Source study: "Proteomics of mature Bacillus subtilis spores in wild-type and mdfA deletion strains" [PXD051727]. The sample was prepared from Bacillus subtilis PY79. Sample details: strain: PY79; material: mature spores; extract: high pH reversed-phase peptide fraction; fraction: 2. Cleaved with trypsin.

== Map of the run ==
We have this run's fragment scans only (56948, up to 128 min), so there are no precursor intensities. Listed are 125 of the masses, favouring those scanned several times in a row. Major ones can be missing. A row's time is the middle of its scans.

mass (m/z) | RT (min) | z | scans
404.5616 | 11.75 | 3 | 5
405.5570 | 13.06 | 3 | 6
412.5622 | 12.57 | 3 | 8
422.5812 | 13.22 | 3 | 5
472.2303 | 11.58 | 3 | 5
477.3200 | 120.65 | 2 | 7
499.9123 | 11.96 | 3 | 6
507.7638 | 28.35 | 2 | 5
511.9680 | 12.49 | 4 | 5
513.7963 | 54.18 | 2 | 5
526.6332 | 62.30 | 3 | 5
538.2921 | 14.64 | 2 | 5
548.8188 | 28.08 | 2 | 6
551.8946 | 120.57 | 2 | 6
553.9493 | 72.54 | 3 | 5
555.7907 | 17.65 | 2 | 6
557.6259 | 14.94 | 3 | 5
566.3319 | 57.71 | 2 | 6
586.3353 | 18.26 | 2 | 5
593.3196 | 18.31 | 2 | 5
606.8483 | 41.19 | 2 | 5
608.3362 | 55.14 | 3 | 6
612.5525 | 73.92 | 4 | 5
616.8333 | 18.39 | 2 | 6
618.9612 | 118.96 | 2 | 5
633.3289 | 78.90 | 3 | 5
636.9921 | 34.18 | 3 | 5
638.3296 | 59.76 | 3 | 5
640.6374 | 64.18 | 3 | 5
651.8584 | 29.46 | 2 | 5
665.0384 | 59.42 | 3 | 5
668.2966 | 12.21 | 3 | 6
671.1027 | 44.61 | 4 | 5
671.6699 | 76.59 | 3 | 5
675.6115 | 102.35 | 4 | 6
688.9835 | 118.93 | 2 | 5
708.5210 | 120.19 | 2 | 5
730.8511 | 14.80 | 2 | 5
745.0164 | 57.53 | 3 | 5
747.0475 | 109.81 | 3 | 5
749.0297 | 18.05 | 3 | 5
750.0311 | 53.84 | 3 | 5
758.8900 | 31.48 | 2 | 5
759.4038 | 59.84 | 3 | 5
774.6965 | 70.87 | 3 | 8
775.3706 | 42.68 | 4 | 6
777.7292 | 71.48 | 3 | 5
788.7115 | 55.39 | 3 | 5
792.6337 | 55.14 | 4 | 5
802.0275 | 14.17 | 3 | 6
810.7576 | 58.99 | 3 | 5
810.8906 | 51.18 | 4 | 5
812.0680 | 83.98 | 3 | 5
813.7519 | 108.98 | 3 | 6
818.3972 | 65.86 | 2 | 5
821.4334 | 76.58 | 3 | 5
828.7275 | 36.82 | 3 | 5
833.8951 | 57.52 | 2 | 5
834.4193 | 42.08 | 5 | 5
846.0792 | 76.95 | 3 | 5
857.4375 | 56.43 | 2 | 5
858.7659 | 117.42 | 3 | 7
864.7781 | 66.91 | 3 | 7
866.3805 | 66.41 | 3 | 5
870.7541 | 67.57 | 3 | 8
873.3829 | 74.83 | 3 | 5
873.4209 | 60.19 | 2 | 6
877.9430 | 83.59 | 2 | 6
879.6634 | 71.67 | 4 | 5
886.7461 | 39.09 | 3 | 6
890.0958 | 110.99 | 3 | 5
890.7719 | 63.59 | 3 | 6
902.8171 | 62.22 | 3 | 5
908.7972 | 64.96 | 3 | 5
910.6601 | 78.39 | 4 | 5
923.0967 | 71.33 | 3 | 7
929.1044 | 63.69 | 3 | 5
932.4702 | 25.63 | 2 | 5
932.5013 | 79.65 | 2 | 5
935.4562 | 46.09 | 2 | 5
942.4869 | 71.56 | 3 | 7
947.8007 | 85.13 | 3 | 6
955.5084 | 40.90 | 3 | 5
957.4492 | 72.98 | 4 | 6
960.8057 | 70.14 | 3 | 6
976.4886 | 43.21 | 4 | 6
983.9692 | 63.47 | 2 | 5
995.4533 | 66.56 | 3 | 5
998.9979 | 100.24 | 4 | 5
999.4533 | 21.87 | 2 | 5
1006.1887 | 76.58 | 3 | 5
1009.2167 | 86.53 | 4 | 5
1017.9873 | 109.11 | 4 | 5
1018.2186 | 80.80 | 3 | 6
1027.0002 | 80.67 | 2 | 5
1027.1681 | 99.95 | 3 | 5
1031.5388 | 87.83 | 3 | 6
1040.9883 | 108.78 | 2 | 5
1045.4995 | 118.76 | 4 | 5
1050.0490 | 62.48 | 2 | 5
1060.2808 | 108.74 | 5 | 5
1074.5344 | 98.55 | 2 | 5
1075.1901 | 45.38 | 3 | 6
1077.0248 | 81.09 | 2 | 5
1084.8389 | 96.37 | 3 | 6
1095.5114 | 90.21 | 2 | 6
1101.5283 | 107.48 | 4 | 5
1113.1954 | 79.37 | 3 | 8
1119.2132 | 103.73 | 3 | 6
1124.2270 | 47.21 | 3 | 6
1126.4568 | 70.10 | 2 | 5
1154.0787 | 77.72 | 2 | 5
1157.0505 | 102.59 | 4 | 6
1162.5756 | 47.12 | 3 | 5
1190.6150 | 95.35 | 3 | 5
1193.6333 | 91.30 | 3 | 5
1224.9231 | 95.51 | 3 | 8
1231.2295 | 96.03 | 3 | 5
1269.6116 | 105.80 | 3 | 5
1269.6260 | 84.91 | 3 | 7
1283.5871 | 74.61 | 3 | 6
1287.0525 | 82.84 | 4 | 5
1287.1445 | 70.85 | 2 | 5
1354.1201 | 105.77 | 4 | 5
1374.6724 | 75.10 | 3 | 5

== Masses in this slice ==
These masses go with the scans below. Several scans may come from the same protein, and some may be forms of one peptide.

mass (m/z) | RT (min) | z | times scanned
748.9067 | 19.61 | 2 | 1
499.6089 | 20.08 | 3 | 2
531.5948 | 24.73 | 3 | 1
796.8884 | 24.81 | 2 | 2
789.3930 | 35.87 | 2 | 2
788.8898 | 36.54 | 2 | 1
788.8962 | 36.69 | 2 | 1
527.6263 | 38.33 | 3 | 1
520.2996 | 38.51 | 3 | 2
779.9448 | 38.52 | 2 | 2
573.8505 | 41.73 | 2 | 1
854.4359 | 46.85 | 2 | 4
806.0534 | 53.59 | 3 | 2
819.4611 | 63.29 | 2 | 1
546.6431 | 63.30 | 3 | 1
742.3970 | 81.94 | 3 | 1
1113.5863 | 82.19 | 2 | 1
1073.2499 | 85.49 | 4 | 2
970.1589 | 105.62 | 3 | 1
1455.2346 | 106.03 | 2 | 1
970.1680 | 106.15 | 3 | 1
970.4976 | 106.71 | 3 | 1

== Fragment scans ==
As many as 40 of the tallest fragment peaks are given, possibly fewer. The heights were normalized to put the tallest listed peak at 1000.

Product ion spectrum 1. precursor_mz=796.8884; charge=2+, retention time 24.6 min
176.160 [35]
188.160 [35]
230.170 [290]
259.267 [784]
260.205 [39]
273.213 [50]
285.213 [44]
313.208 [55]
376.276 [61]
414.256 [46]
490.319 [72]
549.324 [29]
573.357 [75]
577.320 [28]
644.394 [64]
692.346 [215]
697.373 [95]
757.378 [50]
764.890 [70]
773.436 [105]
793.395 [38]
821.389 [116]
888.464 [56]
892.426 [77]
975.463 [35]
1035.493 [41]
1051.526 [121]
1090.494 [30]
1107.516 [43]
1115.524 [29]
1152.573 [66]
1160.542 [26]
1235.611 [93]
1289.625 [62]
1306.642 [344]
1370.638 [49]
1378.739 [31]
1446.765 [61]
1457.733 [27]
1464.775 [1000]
Ions assigned: {"230.170": "intact tag", "376.276": "y1", "414.256": "b2-CH4SO", "490.319": "y2", "573.357": "y3-CH4SO", "577.320": "b3-CH4SO", "644.394": "y4-CH4SO", "692.346": "b4-CH4SO", "764.890": "precursor-CH4SO++", "773.436": "y5-CH4SO", "821.389": "b5-CH4SO", "888.464": "y6-CH4SO", "892.426": "b6-CH4SO", "1051.526": "y7-CH4SO", "1115.524": "y7", "1152.573": "y8-CH4SO"}
Likeliest peptide: [+229.1629]-M[+15.9949]TYDEAM[+15.9949]NK[+229.1629]
Probability correct: 90%
Lower-ranked matches: nothing close
Source protein: Aspartate--tRNA(Asp/Asn) ligase (aspS, O32038)

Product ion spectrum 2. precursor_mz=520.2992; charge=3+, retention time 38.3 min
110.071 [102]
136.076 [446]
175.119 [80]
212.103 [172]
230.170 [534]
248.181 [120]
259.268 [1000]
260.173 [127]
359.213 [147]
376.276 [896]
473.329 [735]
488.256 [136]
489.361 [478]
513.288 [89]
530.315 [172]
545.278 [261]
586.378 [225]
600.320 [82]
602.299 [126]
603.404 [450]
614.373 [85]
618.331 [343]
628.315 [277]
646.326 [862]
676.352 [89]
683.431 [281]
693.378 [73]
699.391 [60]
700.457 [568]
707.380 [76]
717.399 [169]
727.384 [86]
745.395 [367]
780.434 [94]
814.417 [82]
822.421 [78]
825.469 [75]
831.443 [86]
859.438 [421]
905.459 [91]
Ions assigned: {"212.103": "internal-NP", "230.170": "intact tag", "359.213": "b1", "376.276": "y1", "488.256": "b2", "489.361": "y2", "545.278": "b3", "586.378": "y3-NH3", "603.404": "y3", "618.331": "a4", "628.315": "b4-H2O", "646.326": "b4", "683.431": "y4-NH3", "700.457": "y4", "717.399": "a5", "727.384": "b5-H2O", "745.395": "b5", "831.443": "a6", "859.438": "b6"}
Likeliest peptide: [+229.1629]-EEGTVNPNLK[+229.1629]
Probability correct: 99%
Lower-ranked matches: nothing close
Source protein: Aspartate--tRNA(Asp/Asn) ligase (aspS, O32038)

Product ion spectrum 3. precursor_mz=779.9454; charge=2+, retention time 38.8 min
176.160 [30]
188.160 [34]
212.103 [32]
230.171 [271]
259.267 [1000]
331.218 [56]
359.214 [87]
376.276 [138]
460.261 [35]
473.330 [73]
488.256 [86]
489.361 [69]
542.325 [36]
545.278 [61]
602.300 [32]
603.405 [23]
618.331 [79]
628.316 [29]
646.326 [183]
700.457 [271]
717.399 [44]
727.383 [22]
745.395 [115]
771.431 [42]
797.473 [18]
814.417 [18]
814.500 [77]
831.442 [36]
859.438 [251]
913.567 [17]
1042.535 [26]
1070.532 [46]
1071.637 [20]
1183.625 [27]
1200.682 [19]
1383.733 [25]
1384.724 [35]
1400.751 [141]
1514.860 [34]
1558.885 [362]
Same neutral mass as scan 2, at another charge. The peaks in common include scan 2's b3, b4, b5, b6, y1, y2, y3 and y4.
Ions assigned: {"212.103": "internal-NP", "230.171": "intact tag", "331.218": "a1", "359.214": "b1", "376.276": "y1", "460.261": "a2", "488.256": "b2", "489.361": "y2", "545.278": "b3", "603.405": "y3", "618.331": "a4", "628.316": "b4-H2O", "646.326": "b4", "700.457": "y4", "717.399": "a5", "727.383": "b5-H2O", "745.395": "b5", "771.431": "precursor-NH3++", "797.473": "y5-NH3", "814.500": "y5", "831.442": "a6", "859.438": "b6", "913.567": "y6", "1042.535": "a8", "1070.532": "b8", "1071.637": "y8", "1183.625": "b9", "1200.682": "y9", "1558.885": "precursor"}
Likeliest peptide: [+229.1629]-EEGTVNPNLK[+229.1629]
Probability correct: 99%
Lower-ranked matches: nothing close
Source protein: Aspartate--tRNA(Asp/Asn) ligase (aspS, O32038)

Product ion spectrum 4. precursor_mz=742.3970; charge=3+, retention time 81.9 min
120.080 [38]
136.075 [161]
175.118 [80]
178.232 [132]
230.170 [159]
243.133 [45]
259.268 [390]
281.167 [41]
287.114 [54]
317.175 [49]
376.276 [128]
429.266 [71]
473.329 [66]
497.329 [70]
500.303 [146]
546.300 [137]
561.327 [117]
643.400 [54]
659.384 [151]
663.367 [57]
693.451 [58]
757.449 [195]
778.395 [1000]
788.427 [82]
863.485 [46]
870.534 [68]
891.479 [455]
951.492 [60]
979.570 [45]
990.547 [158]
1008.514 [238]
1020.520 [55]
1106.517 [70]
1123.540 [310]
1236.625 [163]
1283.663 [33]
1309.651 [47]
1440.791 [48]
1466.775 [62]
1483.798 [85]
Ions assigned: {"136.075": "Imm-Y", "175.118": "y1", "230.170": "intact tag", "243.133": "internal-EL", "429.266": "b2", "500.303": "b3", "546.300": "y6", "659.384": "y7", "663.367": "b4", "778.395": "b5", "788.427": "y8", "863.485": "a6", "891.479": "b6", "951.492": "y9", "990.547": "b7", "1008.514": "y10"}
Likeliest peptide: [+229.1629]-AQAYDLVLNGYELGGGSIR
Probability correct: 99%
Lower-ranked matches: nothing close
Source protein: Aspartate--tRNA(Asp/Asn) ligase (aspS, O32038)

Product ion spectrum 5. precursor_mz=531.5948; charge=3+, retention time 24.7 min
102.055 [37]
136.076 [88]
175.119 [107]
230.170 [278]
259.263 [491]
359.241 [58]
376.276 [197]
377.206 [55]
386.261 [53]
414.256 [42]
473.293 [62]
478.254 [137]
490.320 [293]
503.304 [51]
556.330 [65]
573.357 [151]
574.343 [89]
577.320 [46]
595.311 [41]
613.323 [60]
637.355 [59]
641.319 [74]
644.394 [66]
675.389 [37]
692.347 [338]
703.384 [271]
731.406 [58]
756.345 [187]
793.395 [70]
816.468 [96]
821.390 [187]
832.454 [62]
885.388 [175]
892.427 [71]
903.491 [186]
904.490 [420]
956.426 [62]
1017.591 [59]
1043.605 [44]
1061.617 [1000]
Ions assigned: {"102.055": "Imm-E", "136.076": "Imm-Y", "230.170": "intact tag", "376.276": "y1", "377.206": "b1", "414.256": "b2-CH4SO", "473.293": "y2-NH3", "478.254": "b2", "490.320": "y2", "573.357": "y3-CH4SO", "577.320": "b3-CH4SO", "613.323": "a3", "637.355": "y3", "641.319": "b3", "644.394": "y4-CH4SO", "692.347": "b4-CH4SO", "756.345": "b4", "821.390": "b5-CH4SO", "885.388": "b5", "892.427": "b6-CH4SO", "956.426": "b6"}
Likeliest peptide: [+229.1629]-M[+15.9949]TYDEAM[+15.9949]NK[+229.1629]
Probability correct: 99%
Lower-ranked matches: nothing close
Source protein: Aspartate--tRNA(Asp/Asn) ligase (aspS, O32038)

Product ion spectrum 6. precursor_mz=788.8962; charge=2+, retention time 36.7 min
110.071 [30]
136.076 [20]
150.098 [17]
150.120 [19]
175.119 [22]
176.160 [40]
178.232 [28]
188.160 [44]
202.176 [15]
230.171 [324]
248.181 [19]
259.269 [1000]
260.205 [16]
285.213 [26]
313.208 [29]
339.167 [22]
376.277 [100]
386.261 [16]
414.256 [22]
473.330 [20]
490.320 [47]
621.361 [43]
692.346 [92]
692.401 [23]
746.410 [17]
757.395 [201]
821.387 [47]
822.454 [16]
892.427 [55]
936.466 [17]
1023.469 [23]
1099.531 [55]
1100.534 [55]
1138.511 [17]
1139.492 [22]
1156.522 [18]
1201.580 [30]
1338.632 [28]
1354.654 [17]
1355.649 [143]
Compared with scan 1, this peptide measures about 15.98 Da lighter. Recurring here: that scan's y1 and y2. Moved by the same mass: that scan's y7 to 1099.531.
Ions assigned: {"136.076": "Imm-Y", "230.171": "intact tag", "376.277": "y1", "414.256": "b2-CH4SO", "490.320": "y2", "621.361": "y3", "692.346": "b4-CH4SO", "692.401": "y4", "821.387": "b5-CH4SO", "892.427": "b6-CH4SO", "936.466": "y6", "1023.469": "b7-CH4SO", "1099.531": "y7", "1100.534": "y7 isotope"}
Likeliest peptide: [+229.1629]-M[+15.9949]TYDEAMNK[+229.1629]
Probability correct: 90%
Lower-ranked matches: nothing close
Source protein: Aspartate--tRNA(Asp/Asn) ligase (aspS, O32038)

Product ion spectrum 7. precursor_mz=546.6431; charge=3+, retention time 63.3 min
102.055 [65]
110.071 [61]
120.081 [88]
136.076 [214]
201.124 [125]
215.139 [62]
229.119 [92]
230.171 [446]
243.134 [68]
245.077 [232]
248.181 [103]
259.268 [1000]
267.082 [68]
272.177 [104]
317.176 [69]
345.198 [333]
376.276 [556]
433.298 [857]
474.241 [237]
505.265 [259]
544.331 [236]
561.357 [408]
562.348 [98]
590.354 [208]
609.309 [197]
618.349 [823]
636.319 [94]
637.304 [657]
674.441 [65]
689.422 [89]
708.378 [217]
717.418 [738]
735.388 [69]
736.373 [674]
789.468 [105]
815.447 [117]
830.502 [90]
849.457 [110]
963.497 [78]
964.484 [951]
Ions assigned: {"102.055": "Imm-E", "136.076": "Imm-Y", "201.124": "internal-LD-CO", "229.119": "internal-LD", "230.171": "intact tag", "345.198": "b1", "376.276": "y1", "433.298": "y2", "474.241": "b2", "505.265": "internal-EYVL", "544.331": "y3-NH3", "561.357": "y3", "609.309": "a3", "637.304": "b3", "674.441": "y4", "708.378": "a4", "736.373": "b4", "789.468": "y5", "849.457": "b5", "964.484": "b6"}
Likeliest peptide: [+229.1629]-N[+0.9840]EYVLDIQGK[+229.1629]
Probability correct: 99%
Lower-ranked matches: nothing close
Source protein: Aspartate--tRNA(Asp/Asn) ligase (aspS, O32038)

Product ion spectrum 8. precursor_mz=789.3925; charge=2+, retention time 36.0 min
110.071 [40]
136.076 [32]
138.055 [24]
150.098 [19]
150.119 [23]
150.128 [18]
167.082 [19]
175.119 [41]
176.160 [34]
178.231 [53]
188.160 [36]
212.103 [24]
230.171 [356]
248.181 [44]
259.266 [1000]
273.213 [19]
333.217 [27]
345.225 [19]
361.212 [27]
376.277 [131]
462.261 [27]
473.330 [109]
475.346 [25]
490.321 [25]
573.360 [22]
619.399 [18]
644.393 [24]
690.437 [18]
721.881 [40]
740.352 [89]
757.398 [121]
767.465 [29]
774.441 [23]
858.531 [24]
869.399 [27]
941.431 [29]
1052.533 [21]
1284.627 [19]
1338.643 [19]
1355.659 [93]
Ions assigned: {"136.076": "Imm-Y", "230.171": "intact tag", "333.217": "a1", "361.212": "b1", "376.277": "y1", "462.261": "b2", "490.321": "y2", "573.360": "y3-CH4SO", "644.393": "y4-CH4SO", "740.352": "b4", "869.399": "b5"}
Likeliest peptide: [+229.1629]-MTYDEAM[+15.9949]NK[+229.1629] as its M+1 isotope
Probability correct: 90%
Lower-ranked matches: nothing close
Source protein: Aspartate--tRNA(Asp/Asn) ligase (aspS, O32038)

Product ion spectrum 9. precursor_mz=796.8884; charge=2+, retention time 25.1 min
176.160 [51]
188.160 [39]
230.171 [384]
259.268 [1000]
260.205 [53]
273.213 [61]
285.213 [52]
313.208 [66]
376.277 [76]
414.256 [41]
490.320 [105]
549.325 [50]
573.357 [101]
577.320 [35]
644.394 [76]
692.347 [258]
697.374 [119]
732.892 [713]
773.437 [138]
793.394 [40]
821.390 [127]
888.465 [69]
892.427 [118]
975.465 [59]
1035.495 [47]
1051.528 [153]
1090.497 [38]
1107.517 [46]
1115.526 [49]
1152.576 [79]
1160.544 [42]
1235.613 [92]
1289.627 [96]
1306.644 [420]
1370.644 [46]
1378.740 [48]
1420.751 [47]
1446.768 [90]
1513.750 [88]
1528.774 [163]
Same precursor as scan 1. Shared peaks include that scan's y1, y2 and y7.
Ions assigned: {"230.171": "intact tag", "376.277": "y1", "414.256": "b2-CH4SO", "490.320": "y2", "573.357": "y3-CH4SO", "577.320": "b3-CH4SO", "644.394": "y4-CH4SO", "692.347": "b4-CH4SO", "773.437": "y5-CH4SO", "821.390": "b5-CH4SO", "888.465": "y6-CH4SO", "892.427": "b6-CH4SO", "1051.528": "y7-CH4SO", "1115.526": "y7", "1152.576": "y8-CH4SO"}
Likeliest peptide: [+229.1629]-M[+15.9949]TYDEAM[+15.9949]NK[+229.1629]
Probability correct: 90%
Lower-ranked matches: nothing close
Source protein: Aspartate--tRNA(Asp/Asn) ligase (aspS, O32038)

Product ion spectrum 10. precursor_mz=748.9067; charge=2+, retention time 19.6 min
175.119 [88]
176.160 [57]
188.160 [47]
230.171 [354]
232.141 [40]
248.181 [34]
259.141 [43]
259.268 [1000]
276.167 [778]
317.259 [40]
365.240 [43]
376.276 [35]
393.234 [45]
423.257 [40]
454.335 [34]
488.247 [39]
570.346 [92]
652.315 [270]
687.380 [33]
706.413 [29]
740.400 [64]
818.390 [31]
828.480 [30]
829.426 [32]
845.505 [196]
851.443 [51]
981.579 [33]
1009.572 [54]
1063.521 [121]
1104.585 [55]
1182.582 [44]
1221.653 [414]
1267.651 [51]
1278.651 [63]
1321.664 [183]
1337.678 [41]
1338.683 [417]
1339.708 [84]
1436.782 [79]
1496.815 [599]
Ions assigned: {"175.119": "y1", "230.171": "intact tag", "259.141": "y2-NH3", "276.167": "y2", "365.240": "a1", "393.234": "b1", "423.257": "y5++", "488.247": "y4", "570.346": "internal-DK[+229.1629]P", "652.315": "b4", "740.400": "precursor-NH3++", "828.480": "y5-NH3", "845.505": "y5", "981.579": "a5", "1009.572": "b5", "1104.585": "y8", "1221.653": "b7", "1496.815": "precursor"}
Likeliest peptide: [+229.1629]-YGSDK[+229.1629]PDTR
Probability correct: 99%
Lower-ranked matches: nothing close
Source protein: Aspartate--tRNA(Asp/Asn) ligase (aspS, O32038)

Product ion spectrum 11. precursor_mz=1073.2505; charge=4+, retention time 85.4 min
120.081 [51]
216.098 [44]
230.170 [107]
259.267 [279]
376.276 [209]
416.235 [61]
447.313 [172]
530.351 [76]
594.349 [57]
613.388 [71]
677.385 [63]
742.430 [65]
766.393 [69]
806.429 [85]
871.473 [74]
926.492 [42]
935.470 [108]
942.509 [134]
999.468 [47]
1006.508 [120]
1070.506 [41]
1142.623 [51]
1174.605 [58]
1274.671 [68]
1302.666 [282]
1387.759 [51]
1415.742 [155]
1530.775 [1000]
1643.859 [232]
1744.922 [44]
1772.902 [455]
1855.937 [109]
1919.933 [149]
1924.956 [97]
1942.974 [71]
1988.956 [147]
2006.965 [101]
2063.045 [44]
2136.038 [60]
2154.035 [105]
Ions assigned: {"120.081": "Imm-F", "216.098": "internal-SQ", "230.170": "intact tag", "376.276": "y1", "416.235": "b2", "447.313": "y2", "926.492": "b6", "1174.605": "b8", "1274.671": "a9", "1302.666": "b9", "1387.759": "a10", "1415.742": "b10", "1530.775": "b11", "1643.859": "b12", "1772.902": "b13"}
Likeliest peptide: [+229.1629]-ADRQPEFTQIDIEMSFMSQEDIMS[+79.9663]LAEEMMAK[+229.1629]
Probability correct: 30%
Lower-ranked matches: [+229.1629]-ADRQPEFTQIDIEMS[+79.9663]FMSQEDIMSLAEEMMAK[+229.1629], 30%; [+229.1629]-ADRQPEFTQIDIEMSFMS[+79.9663]QEDIMSLAEEMMAK[+229.1629], 25%
Source protein: Aspartate--tRNA(Asp/Asn) ligase (aspS, O32038)

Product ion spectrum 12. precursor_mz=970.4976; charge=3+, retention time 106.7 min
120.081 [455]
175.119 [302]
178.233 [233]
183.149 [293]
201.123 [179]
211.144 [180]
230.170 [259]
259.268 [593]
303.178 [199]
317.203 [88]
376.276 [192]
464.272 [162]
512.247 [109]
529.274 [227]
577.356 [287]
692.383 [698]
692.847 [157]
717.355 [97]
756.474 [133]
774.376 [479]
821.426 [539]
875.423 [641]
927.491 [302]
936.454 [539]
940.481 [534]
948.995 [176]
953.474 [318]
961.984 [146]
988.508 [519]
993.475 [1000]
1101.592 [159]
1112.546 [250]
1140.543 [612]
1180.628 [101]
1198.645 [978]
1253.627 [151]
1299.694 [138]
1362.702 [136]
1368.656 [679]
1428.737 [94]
Ions assigned: {"120.081": "Imm-F", "175.119": "y1", "183.149": "internal-PI-CO", "211.144": "internal-PI", "230.170": "intact tag", "303.178": "y3", "317.203": "b1", "464.272": "b2", "512.247": "y5-NH3", "529.274": "y5", "577.356": "b3", "692.383": "b4", "717.355": "y7", "774.376": "y8", "821.426": "b5", "875.423": "y9", "936.454": "b6", "988.508": "y10", "993.475": "b7", "1101.592": "y11", "1112.546": "a8", "1140.543": "b8", "1180.628": "y12-H2O", "1198.645": "y12", "1253.627": "b9", "1299.694": "y13", "1368.656": "b10", "1428.737": "y14"}
Likeliest peptide: [+229.1629]-SFLDEN[+0.9840]GFLDIETPILTGSTPEGAR
Probability correct: 99%
Lower-ranked matches: nothing close
Source protein: Aspartate--tRNA(Asp/Asn) ligase (aspS, O32038)

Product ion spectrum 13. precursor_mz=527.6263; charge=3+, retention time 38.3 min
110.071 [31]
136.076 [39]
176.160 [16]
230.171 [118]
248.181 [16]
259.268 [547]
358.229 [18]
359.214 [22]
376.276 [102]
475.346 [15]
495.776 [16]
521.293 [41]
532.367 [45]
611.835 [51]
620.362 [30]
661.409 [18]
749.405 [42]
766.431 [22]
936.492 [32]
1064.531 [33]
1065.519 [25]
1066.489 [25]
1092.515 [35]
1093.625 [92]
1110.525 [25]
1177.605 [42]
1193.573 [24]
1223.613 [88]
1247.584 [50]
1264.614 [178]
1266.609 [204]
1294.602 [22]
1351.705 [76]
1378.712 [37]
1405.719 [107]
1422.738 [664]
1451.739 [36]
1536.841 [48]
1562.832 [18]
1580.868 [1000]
Ions assigned: nothing assigned
Likeliest peptide: none found

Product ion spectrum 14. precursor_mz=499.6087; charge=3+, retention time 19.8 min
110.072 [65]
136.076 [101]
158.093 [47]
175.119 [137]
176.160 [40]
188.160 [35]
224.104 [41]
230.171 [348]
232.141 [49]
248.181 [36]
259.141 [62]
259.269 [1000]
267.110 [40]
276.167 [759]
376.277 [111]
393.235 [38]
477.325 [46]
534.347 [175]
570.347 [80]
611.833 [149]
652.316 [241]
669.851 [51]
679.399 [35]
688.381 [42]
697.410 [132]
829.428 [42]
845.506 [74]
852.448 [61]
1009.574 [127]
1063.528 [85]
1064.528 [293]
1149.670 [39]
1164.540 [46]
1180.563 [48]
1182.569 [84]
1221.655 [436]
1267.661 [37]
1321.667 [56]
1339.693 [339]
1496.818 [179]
The same neutral mass as scan 10, at another charge and at about the same time. Recurring here: scan 10's b1, b4, b5, b7, y1, y2 and y5.
Ions assigned: {"136.076": "Imm-Y", "158.093": "y1-NH3", "175.119": "y1", "230.171": "intact tag", "259.141": "y2-NH3", "276.167": "y2", "393.235": "b1", "570.347": "internal-DK[+229.1629]P", "652.316": "b4", "845.506": "y5", "1009.574": "b5", "1221.655": "b7", "1496.818": "precursor"}
Likeliest peptide: [+229.1629]-YGSDK[+229.1629]PDTR
Probability correct: 99%
Lower-ranked matches: nothing close
Source protein: Aspartate--tRNA(Asp/Asn) ligase (aspS, O32038)

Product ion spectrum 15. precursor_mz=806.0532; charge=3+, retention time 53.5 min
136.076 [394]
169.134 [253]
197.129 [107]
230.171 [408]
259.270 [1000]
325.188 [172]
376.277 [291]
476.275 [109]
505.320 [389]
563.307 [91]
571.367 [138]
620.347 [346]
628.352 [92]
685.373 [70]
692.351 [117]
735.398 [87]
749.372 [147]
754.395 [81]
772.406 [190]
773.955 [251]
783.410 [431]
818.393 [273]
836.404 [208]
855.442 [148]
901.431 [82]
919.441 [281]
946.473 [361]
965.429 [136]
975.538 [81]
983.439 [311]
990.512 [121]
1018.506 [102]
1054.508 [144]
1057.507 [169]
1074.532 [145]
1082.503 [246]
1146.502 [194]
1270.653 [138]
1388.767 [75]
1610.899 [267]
Ions assigned: {"136.076": "Imm-Y", "169.134": "internal-PV-CO", "197.129": "internal-PV", "230.171": "intact tag", "325.188": "internal-PVQ", "376.277": "y1", "476.275": "b2", "505.320": "y2", "563.307": "b3", "620.347": "y3", "628.352": "b4-CH4SO", "685.373": "b5-CH4SO", "692.351": "b4", "749.372": "b5", "772.406": "b6-CH4SO", "783.410": "y4", "818.393": "b6-H2O", "836.404": "b6", "919.441": "b7-CH4SO", "946.473": "y5", "965.429": "b7-H2O", "983.439": "b7", "1057.507": "y6-NH3", "1074.532": "y6", "1082.503": "b8-CH4SO", "1146.502": "b8", "1270.653": "y8"}
Likeliest peptide: [+229.1629]-M[+15.9949]VSEGSM[+15.9949]YPVQYYDEK[+229.1629]
Probability correct: 99%
Lower-ranked matches: nothing close
Source protein: Uncharacterized protein YbyB (ybyB, O31441)

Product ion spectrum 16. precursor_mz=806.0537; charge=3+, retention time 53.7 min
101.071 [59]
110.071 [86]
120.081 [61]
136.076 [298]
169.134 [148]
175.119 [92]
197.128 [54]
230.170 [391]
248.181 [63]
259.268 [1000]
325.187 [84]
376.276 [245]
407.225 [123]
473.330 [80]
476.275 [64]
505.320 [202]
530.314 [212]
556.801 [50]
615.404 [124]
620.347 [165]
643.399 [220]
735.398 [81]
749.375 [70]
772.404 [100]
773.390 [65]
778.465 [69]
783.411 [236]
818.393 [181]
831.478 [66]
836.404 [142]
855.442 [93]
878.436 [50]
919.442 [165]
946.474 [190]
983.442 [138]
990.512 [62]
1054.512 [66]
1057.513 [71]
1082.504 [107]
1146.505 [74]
The same precursor as scan 15 and at about the same time. Shared peaks include that scan's b6, b7, b8, y1, y2, y3, y4 and y5.
Ions assigned: {"101.071": "Imm-Q", "136.076": "Imm-Y", "230.170": "intact tag", "325.187": "internal-PVQ", "376.276": "y1", "476.275": "b2", "505.320": "y2", "620.347": "y3", "749.375": "b5", "772.404": "b6-CH4SO", "783.411": "y4", "818.393": "b6-H2O", "836.404": "b6", "919.442": "b7-CH4SO", "946.474": "y5", "983.442": "b7", "1057.513": "y6-NH3", "1082.504": "b8-CH4SO", "1146.505": "b8"}
Likeliest peptide: [+229.1629]-M[+15.9949]VSEGSM[+15.9949]YPVQYYDEK[+229.1629]
Probability correct: 99%
Lower-ranked matches: nothing close
Source protein: Uncharacterized protein YbyB (ybyB, O31441)

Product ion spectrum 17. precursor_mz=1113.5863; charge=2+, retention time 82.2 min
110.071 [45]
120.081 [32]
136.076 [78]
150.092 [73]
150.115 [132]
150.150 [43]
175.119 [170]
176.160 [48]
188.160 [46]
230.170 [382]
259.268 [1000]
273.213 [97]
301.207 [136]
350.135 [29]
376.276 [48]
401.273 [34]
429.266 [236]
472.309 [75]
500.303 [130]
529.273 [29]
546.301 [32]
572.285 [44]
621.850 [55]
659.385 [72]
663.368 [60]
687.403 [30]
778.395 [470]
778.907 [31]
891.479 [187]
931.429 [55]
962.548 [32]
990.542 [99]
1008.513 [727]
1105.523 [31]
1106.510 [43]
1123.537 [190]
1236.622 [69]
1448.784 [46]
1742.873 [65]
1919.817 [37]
Against scan 4, the neutral mass is about 0.99 Da heavier. The peaks in common include that scan's b4, b5, b6, b7, y1, y6, y7 and y10.
Ions assigned: {"136.076": "Imm-Y", "175.119": "y1", "230.170": "intact tag", "273.213": "a1", "301.207": "b1", "350.135": "internal-AYD", "401.273": "a2", "429.266": "b2", "472.309": "a3", "500.303": "b3", "529.273": "y6-NH3", "546.301": "y6", "659.385": "y7", "663.368": "b4", "778.395": "b5", "891.479": "b6", "962.548": "a7", "990.542": "b7", "1008.513": "y10", "1105.523": "y11-H2O", "1106.510": "y11-NH3", "1123.537": "y11", "1236.622": "y12", "1448.784": "y14"}
Likeliest peptide: [+229.1629]-AQAYDLVLN[+0.9840]GYELGGGSIR
Probability correct: 99%
Lower-ranked matches: nothing close
Source protein: Aspartate--tRNA(Asp/Asn) ligase (aspS, O32038)

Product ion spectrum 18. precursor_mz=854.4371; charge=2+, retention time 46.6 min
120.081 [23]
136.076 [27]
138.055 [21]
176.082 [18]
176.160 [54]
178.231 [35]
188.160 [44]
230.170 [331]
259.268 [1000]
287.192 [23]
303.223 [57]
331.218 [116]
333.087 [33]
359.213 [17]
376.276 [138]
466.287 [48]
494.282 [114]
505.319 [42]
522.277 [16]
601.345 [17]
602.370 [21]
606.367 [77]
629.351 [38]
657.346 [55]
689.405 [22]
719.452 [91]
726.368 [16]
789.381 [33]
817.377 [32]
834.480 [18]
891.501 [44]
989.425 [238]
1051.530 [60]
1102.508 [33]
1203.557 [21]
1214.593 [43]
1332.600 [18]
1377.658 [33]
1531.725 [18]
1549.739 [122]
Ions assigned: {"136.076": "Imm-Y", "230.170": "intact tag", "303.223": "a1", "331.218": "b1", "333.087": "internal-C[+57.0215]GD", "376.276": "y1", "466.287": "a2", "494.282": "b2", "505.319": "y2", "606.367": "y3", "629.351": "a3", "657.346": "b3", "719.452": "y4", "789.381": "a4", "817.377": "b4", "834.480": "y5", "891.501": "y6", "989.425": "b6", "1051.530": "y7", "1102.508": "b7", "1203.557": "b8", "1214.593": "y8", "1332.600": "b9", "1377.658": "y9"}
Likeliest peptide: [+229.1629]-TYYC[+57.0215]GDITEK[+229.1629]
Probability correct: 99%
Lower-ranked matches: nothing close
Source protein: Aspartate--tRNA(Asp/Asn) ligase (aspS, O32038)

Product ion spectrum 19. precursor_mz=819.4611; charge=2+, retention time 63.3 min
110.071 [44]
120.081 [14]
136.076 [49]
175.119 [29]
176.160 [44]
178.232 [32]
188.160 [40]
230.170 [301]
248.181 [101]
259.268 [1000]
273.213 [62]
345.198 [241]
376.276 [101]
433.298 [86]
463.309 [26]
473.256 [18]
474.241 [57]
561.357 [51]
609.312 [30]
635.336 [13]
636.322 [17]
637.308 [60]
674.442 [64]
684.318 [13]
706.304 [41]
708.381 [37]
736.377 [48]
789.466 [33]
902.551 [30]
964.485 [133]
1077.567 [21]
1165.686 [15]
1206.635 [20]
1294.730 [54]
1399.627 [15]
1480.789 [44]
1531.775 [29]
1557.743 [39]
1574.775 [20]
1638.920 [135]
Same neutral mass as scan 7, in a different charge state and at about the same time. Recurring here: that scan's b3, b4, b6, y1, y2, y3, y4 and y5.
Ions assigned: {"136.076": "Imm-Y", "230.170": "intact tag", "345.198": "b1", "376.276": "y1", "433.298": "y2", "474.241": "b2", "561.357": "y3", "609.312": "a3", "637.308": "b3", "674.442": "y4", "708.381": "a4", "736.377": "b4", "789.466": "y5", "902.551": "y6", "964.485": "b6", "1077.567": "b7"}
Likeliest peptide: [+229.1629]-N[+0.9840]EYVLDIQGK[+229.1629]
Probability correct: 99%
Lower-ranked matches: nothing close
Source protein: Aspartate--tRNA(Asp/Asn) ligase (aspS, O32038)

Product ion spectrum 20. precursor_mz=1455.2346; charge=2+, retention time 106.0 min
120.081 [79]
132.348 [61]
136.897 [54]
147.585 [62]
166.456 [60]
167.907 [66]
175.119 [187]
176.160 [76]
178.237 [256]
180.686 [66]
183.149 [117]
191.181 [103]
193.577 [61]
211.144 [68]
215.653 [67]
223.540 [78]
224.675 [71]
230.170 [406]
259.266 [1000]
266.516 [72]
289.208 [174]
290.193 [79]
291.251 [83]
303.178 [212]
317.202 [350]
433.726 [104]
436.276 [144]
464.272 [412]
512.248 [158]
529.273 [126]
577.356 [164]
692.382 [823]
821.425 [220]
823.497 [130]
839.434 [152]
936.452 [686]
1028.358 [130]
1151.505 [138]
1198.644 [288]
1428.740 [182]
The same neutral mass as scan 12, in a different charge state. The peaks in common include scan 12's b4, b5, b6, y1, y3, y5, y12 and y14.
Ions assigned: {"120.081": "Imm-F", "175.119": "y1", "183.149": "internal-PI-CO", "211.144": "internal-PI", "230.170": "intact tag", "289.208": "a1", "303.178": "y3", "317.202": "b1", "436.276": "a2", "464.272": "b2", "512.248": "y5-NH3", "529.273": "y5", "577.356": "b3", "692.382": "b4", "821.425": "b5", "936.452": "b6", "1198.644": "y12", "1428.740": "y14"}
Likeliest peptide: [+229.1629]-SFLDEN[+0.9840]GFLDIETPILTGSTPEGAR
Probability correct: 90%
Lower-ranked matches: nothing close
Source protein: Aspartate--tRNA(Asp/Asn) ligase (aspS, O32038)

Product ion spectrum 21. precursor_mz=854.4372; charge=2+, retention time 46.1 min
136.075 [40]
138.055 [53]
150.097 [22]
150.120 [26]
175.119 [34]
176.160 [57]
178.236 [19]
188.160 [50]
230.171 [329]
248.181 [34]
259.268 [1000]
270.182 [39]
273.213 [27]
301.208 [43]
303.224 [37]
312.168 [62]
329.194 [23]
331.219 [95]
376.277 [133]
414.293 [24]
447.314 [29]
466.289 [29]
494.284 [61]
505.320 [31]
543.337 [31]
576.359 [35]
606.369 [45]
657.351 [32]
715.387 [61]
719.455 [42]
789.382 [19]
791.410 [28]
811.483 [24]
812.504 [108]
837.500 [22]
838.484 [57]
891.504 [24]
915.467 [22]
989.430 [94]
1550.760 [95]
Same precursor as scan 18. Recurring here: that scan's b2, b3, b6, y1, y2, y3, y4 and y6.
Ions assigned: {"136.075": "Imm-Y", "230.171": "intact tag", "303.224": "a1", "331.219": "b1", "376.277": "y1", "466.289": "a2", "494.284": "b2", "505.320": "y2", "606.369": "y3", "657.351": "b3", "719.455": "y4", "891.504": "y6", "989.430": "b6"}
Likeliest peptide: [+229.1629]-TYYC[+57.0215]GDITEK[+229.1629]
Probability correct: 99%
Lower-ranked matches: nothing close
Source protein: Aspartate--tRNA(Asp/Asn) ligase (aspS, O32038)

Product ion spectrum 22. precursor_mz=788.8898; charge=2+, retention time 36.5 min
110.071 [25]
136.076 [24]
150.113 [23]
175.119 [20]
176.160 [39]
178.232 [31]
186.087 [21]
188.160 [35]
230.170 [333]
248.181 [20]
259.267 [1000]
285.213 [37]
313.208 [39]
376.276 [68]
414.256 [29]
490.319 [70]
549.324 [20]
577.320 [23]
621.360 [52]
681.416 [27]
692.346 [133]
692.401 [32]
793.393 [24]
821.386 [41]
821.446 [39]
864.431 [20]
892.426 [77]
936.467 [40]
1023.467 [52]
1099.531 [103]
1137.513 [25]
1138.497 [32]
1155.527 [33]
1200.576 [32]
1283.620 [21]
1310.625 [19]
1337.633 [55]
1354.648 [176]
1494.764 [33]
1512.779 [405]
The same precursor as scan 6 and at about the same time. Shared peaks include that scan's y1, y2, y3, y4, y6 and y7.
Ions assigned: {"136.076": "Imm-Y", "230.170": "intact tag", "376.276": "y1", "414.256": "b2-CH4SO", "490.319": "y2", "577.320": "b3-CH4SO", "621.360": "y3", "692.346": "b4-CH4SO", "692.401": "y4", "821.386": "b5-CH4SO", "821.446": "y5", "892.426": "b6-CH4SO", "936.467": "y6", "1023.467": "b7-CH4SO", "1099.531": "y7", "1137.513": "b8-CH4SO", "1200.576": "y8"}
Likeliest peptide: [+229.1629]-M[+15.9949]TYDEAMNK[+229.1629]
Probability correct: 90%
Lower-ranked matches: nothing close
Source protein: Aspartate--tRNA(Asp/Asn) ligase (aspS, O32038)

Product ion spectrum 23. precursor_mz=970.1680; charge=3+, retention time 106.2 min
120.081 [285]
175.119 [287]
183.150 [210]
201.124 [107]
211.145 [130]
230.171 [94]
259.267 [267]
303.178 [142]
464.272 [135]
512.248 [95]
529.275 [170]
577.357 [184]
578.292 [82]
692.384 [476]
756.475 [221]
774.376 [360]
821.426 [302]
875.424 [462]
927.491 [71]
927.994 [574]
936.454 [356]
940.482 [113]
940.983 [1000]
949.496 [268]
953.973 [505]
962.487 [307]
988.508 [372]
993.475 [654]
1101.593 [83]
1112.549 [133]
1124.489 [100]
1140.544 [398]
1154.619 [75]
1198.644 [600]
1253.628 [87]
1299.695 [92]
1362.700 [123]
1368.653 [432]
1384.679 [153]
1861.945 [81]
Against scan 20, this peptide measures about 0.97 Da lighter. Recurring here: that scan's b2, b3, b4, b5, y1, y3, y5 and y12.
Ions assigned: {"120.081": "Imm-F", "175.119": "y1", "230.171": "intact tag", "303.178": "y3", "464.272": "b2", "512.248": "y5-NH3", "529.275": "y5", "577.357": "b3", "692.384": "b4", "774.376": "y8", "821.426": "b5", "875.424": "y9", "988.508": "y10", "1101.593": "y11", "1198.644": "y12", "1299.695": "y13"}
Likeliest peptide: [+229.1629]-SFLDENGFLDIETPILTGSTPEGAR
Probability correct: 99%
Lower-ranked matches: nothing close
Source protein: Aspartate--tRNA(Asp/Asn) ligase (aspS, O32038)

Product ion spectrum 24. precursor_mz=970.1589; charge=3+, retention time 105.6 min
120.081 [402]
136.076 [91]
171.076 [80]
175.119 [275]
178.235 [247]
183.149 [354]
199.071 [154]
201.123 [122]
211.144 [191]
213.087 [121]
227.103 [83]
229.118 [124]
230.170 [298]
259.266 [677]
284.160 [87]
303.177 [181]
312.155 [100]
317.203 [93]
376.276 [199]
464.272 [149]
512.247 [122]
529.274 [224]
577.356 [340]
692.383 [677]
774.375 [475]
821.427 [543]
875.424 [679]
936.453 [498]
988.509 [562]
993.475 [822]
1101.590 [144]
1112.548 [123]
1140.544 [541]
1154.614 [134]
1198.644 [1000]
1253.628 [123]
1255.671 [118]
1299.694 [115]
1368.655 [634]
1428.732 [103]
The same precursor as scan 23. Shared peaks include that scan's y3, y5, y8, y9, y10, y11, y12 and y13.
Ions assigned: {"120.081": "Imm-F", "175.119": "y1", "183.149": "internal-PI-CO", "201.123": "internal-LD-CO", "211.144": "internal-PI", "227.103": "internal-PE", "229.118": "internal-LD", "230.170": "intact tag", "303.177": "y3", "317.203": "b1", "464.272": "b2", "512.247": "y5-NH3", "529.274": "y5", "577.356": "b3", "692.383": "b4", "774.375": "y8", "821.427": "b5", "875.424": "y9", "988.509": "y10", "1101.590": "y11", "1198.644": "y12", "1299.694": "y13", "1428.732": "y14"}
Likeliest peptide: [+229.1629]-SFLDENGFLDIETPILTGSTPEGAR
Probability correct: 90%
Lower-ranked matches: nothing close
Source protein: Aspartate--tRNA(Asp/Asn) ligase (aspS, O32038)

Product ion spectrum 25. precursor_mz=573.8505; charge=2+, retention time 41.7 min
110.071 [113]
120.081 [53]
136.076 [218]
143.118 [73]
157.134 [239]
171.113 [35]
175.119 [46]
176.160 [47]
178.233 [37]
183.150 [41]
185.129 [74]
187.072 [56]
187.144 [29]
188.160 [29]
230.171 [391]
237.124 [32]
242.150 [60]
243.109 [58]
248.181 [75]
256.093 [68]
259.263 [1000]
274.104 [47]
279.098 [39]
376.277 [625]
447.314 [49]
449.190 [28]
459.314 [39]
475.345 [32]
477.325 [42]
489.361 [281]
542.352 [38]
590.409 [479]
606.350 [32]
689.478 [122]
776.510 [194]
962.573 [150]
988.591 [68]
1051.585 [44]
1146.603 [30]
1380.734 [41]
Ions assigned: {"143.118": "internal-IG-CO", "157.134": "a2", "171.113": "internal-IG", "185.129": "b2", "187.072": "internal-GE", "230.171": "intact tag", "242.150": "b3", "256.093": "internal-GES-H2O", "274.104": "internal-GES", "376.277": "y1", "489.361": "y2", "590.409": "y3", "689.478": "y4", "776.510": "y5", "962.573": "y7"}
Likeliest peptide: AIGESVTLK[+229.1629]
Probability correct: 99%
Lower-ranked matches: nothing close
Source protein: Aspartate--tRNA(Asp/Asn) ligase (aspS, O32038)

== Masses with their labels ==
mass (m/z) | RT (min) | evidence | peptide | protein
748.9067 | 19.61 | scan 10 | [+229.1629]-YGSDK[+229.1629]PDTR | aspS
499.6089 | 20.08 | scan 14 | [+229.1629]-YGSDK[+229.1629]PDTR | aspS
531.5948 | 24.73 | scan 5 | [+229.1629]-M[+15.9949]TYDEAM[+15.9949]NK[+229.1629] | aspS
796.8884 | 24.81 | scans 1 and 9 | [+229.1629]-M[+15.9949]TYDEAM[+15.9949]NK[+229.1629] | aspS
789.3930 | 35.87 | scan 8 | [+229.1629]-MTYDEAM[+15.9949]NK[+229.1629] as its M+1 isotope | aspS
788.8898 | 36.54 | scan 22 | [+229.1629]-M[+15.9949]TYDEAMNK[+229.1629] | aspS
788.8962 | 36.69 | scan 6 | [+229.1629]-M[+15.9949]TYDEAMNK[+229.1629] | aspS
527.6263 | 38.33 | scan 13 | unknown | -
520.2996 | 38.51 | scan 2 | [+229.1629]-EEGTVNPNLK[+229.1629] | aspS
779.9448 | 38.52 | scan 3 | [+229.1629]-EEGTVNPNLK[+229.1629] | aspS
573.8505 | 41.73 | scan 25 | AIGESVTLK[+229.1629] | aspS
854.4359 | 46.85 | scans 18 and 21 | [+229.1629]-TYYC[+57.0215]GDITEK[+229.1629] | aspS
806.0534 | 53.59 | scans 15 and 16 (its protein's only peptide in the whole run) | [+229.1629]-M[+15.9949]VSEGSM[+15.9949]YPVQYYDEK[+229.1629] | ybyB (rests on one peptide)
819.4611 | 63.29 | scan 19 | [+229.1629]-N[+0.9840]EYVLDIQGK[+229.1629] | aspS
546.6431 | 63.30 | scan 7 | [+229.1629]-N[+0.9840]EYVLDIQGK[+229.1629] | aspS
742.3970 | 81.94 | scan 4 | [+229.1629]-AQAYDLVLNGYELGGGSIR | aspS
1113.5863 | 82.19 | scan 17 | [+229.1629]-AQAYDLVLN[+0.9840]GYELGGGSIR | aspS
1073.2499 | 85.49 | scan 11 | [+229.1629]-ADRQPEFTQIDIEMSFMSQEDIMS[+79.9663]LAEEMMAK[+229.1629] (site uncertain) | aspS
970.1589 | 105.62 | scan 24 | [+229.1629]-SFLDENGFLDIETPILTGSTPEGAR | aspS
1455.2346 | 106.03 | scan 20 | [+229.1629]-SFLDEN[+0.9840]GFLDIETPILTGSTPEGAR | aspS
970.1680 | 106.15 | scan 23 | [+229.1629]-SFLDENGFLDIETPILTGSTPEGAR | aspS
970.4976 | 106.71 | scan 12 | [+229.1629]-SFLDEN[+0.9840]GFLDIETPILTGSTPEGAR | aspS

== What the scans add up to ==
- Scans 1, 2, 3, 4, 5, 6, 7, 8, 9, 10, 11, 12, 14, 17, 18, 19, 20, 21, 22, 23, 24 and 25: 9 peptides of Aspartate--tRNA(Asp/Asn) ligase (aspS, O32038). These scans cover residues 5-23, 68-77, 82-91, 156-180, 229-260, 277-294 and 474-492 of its 592 residues.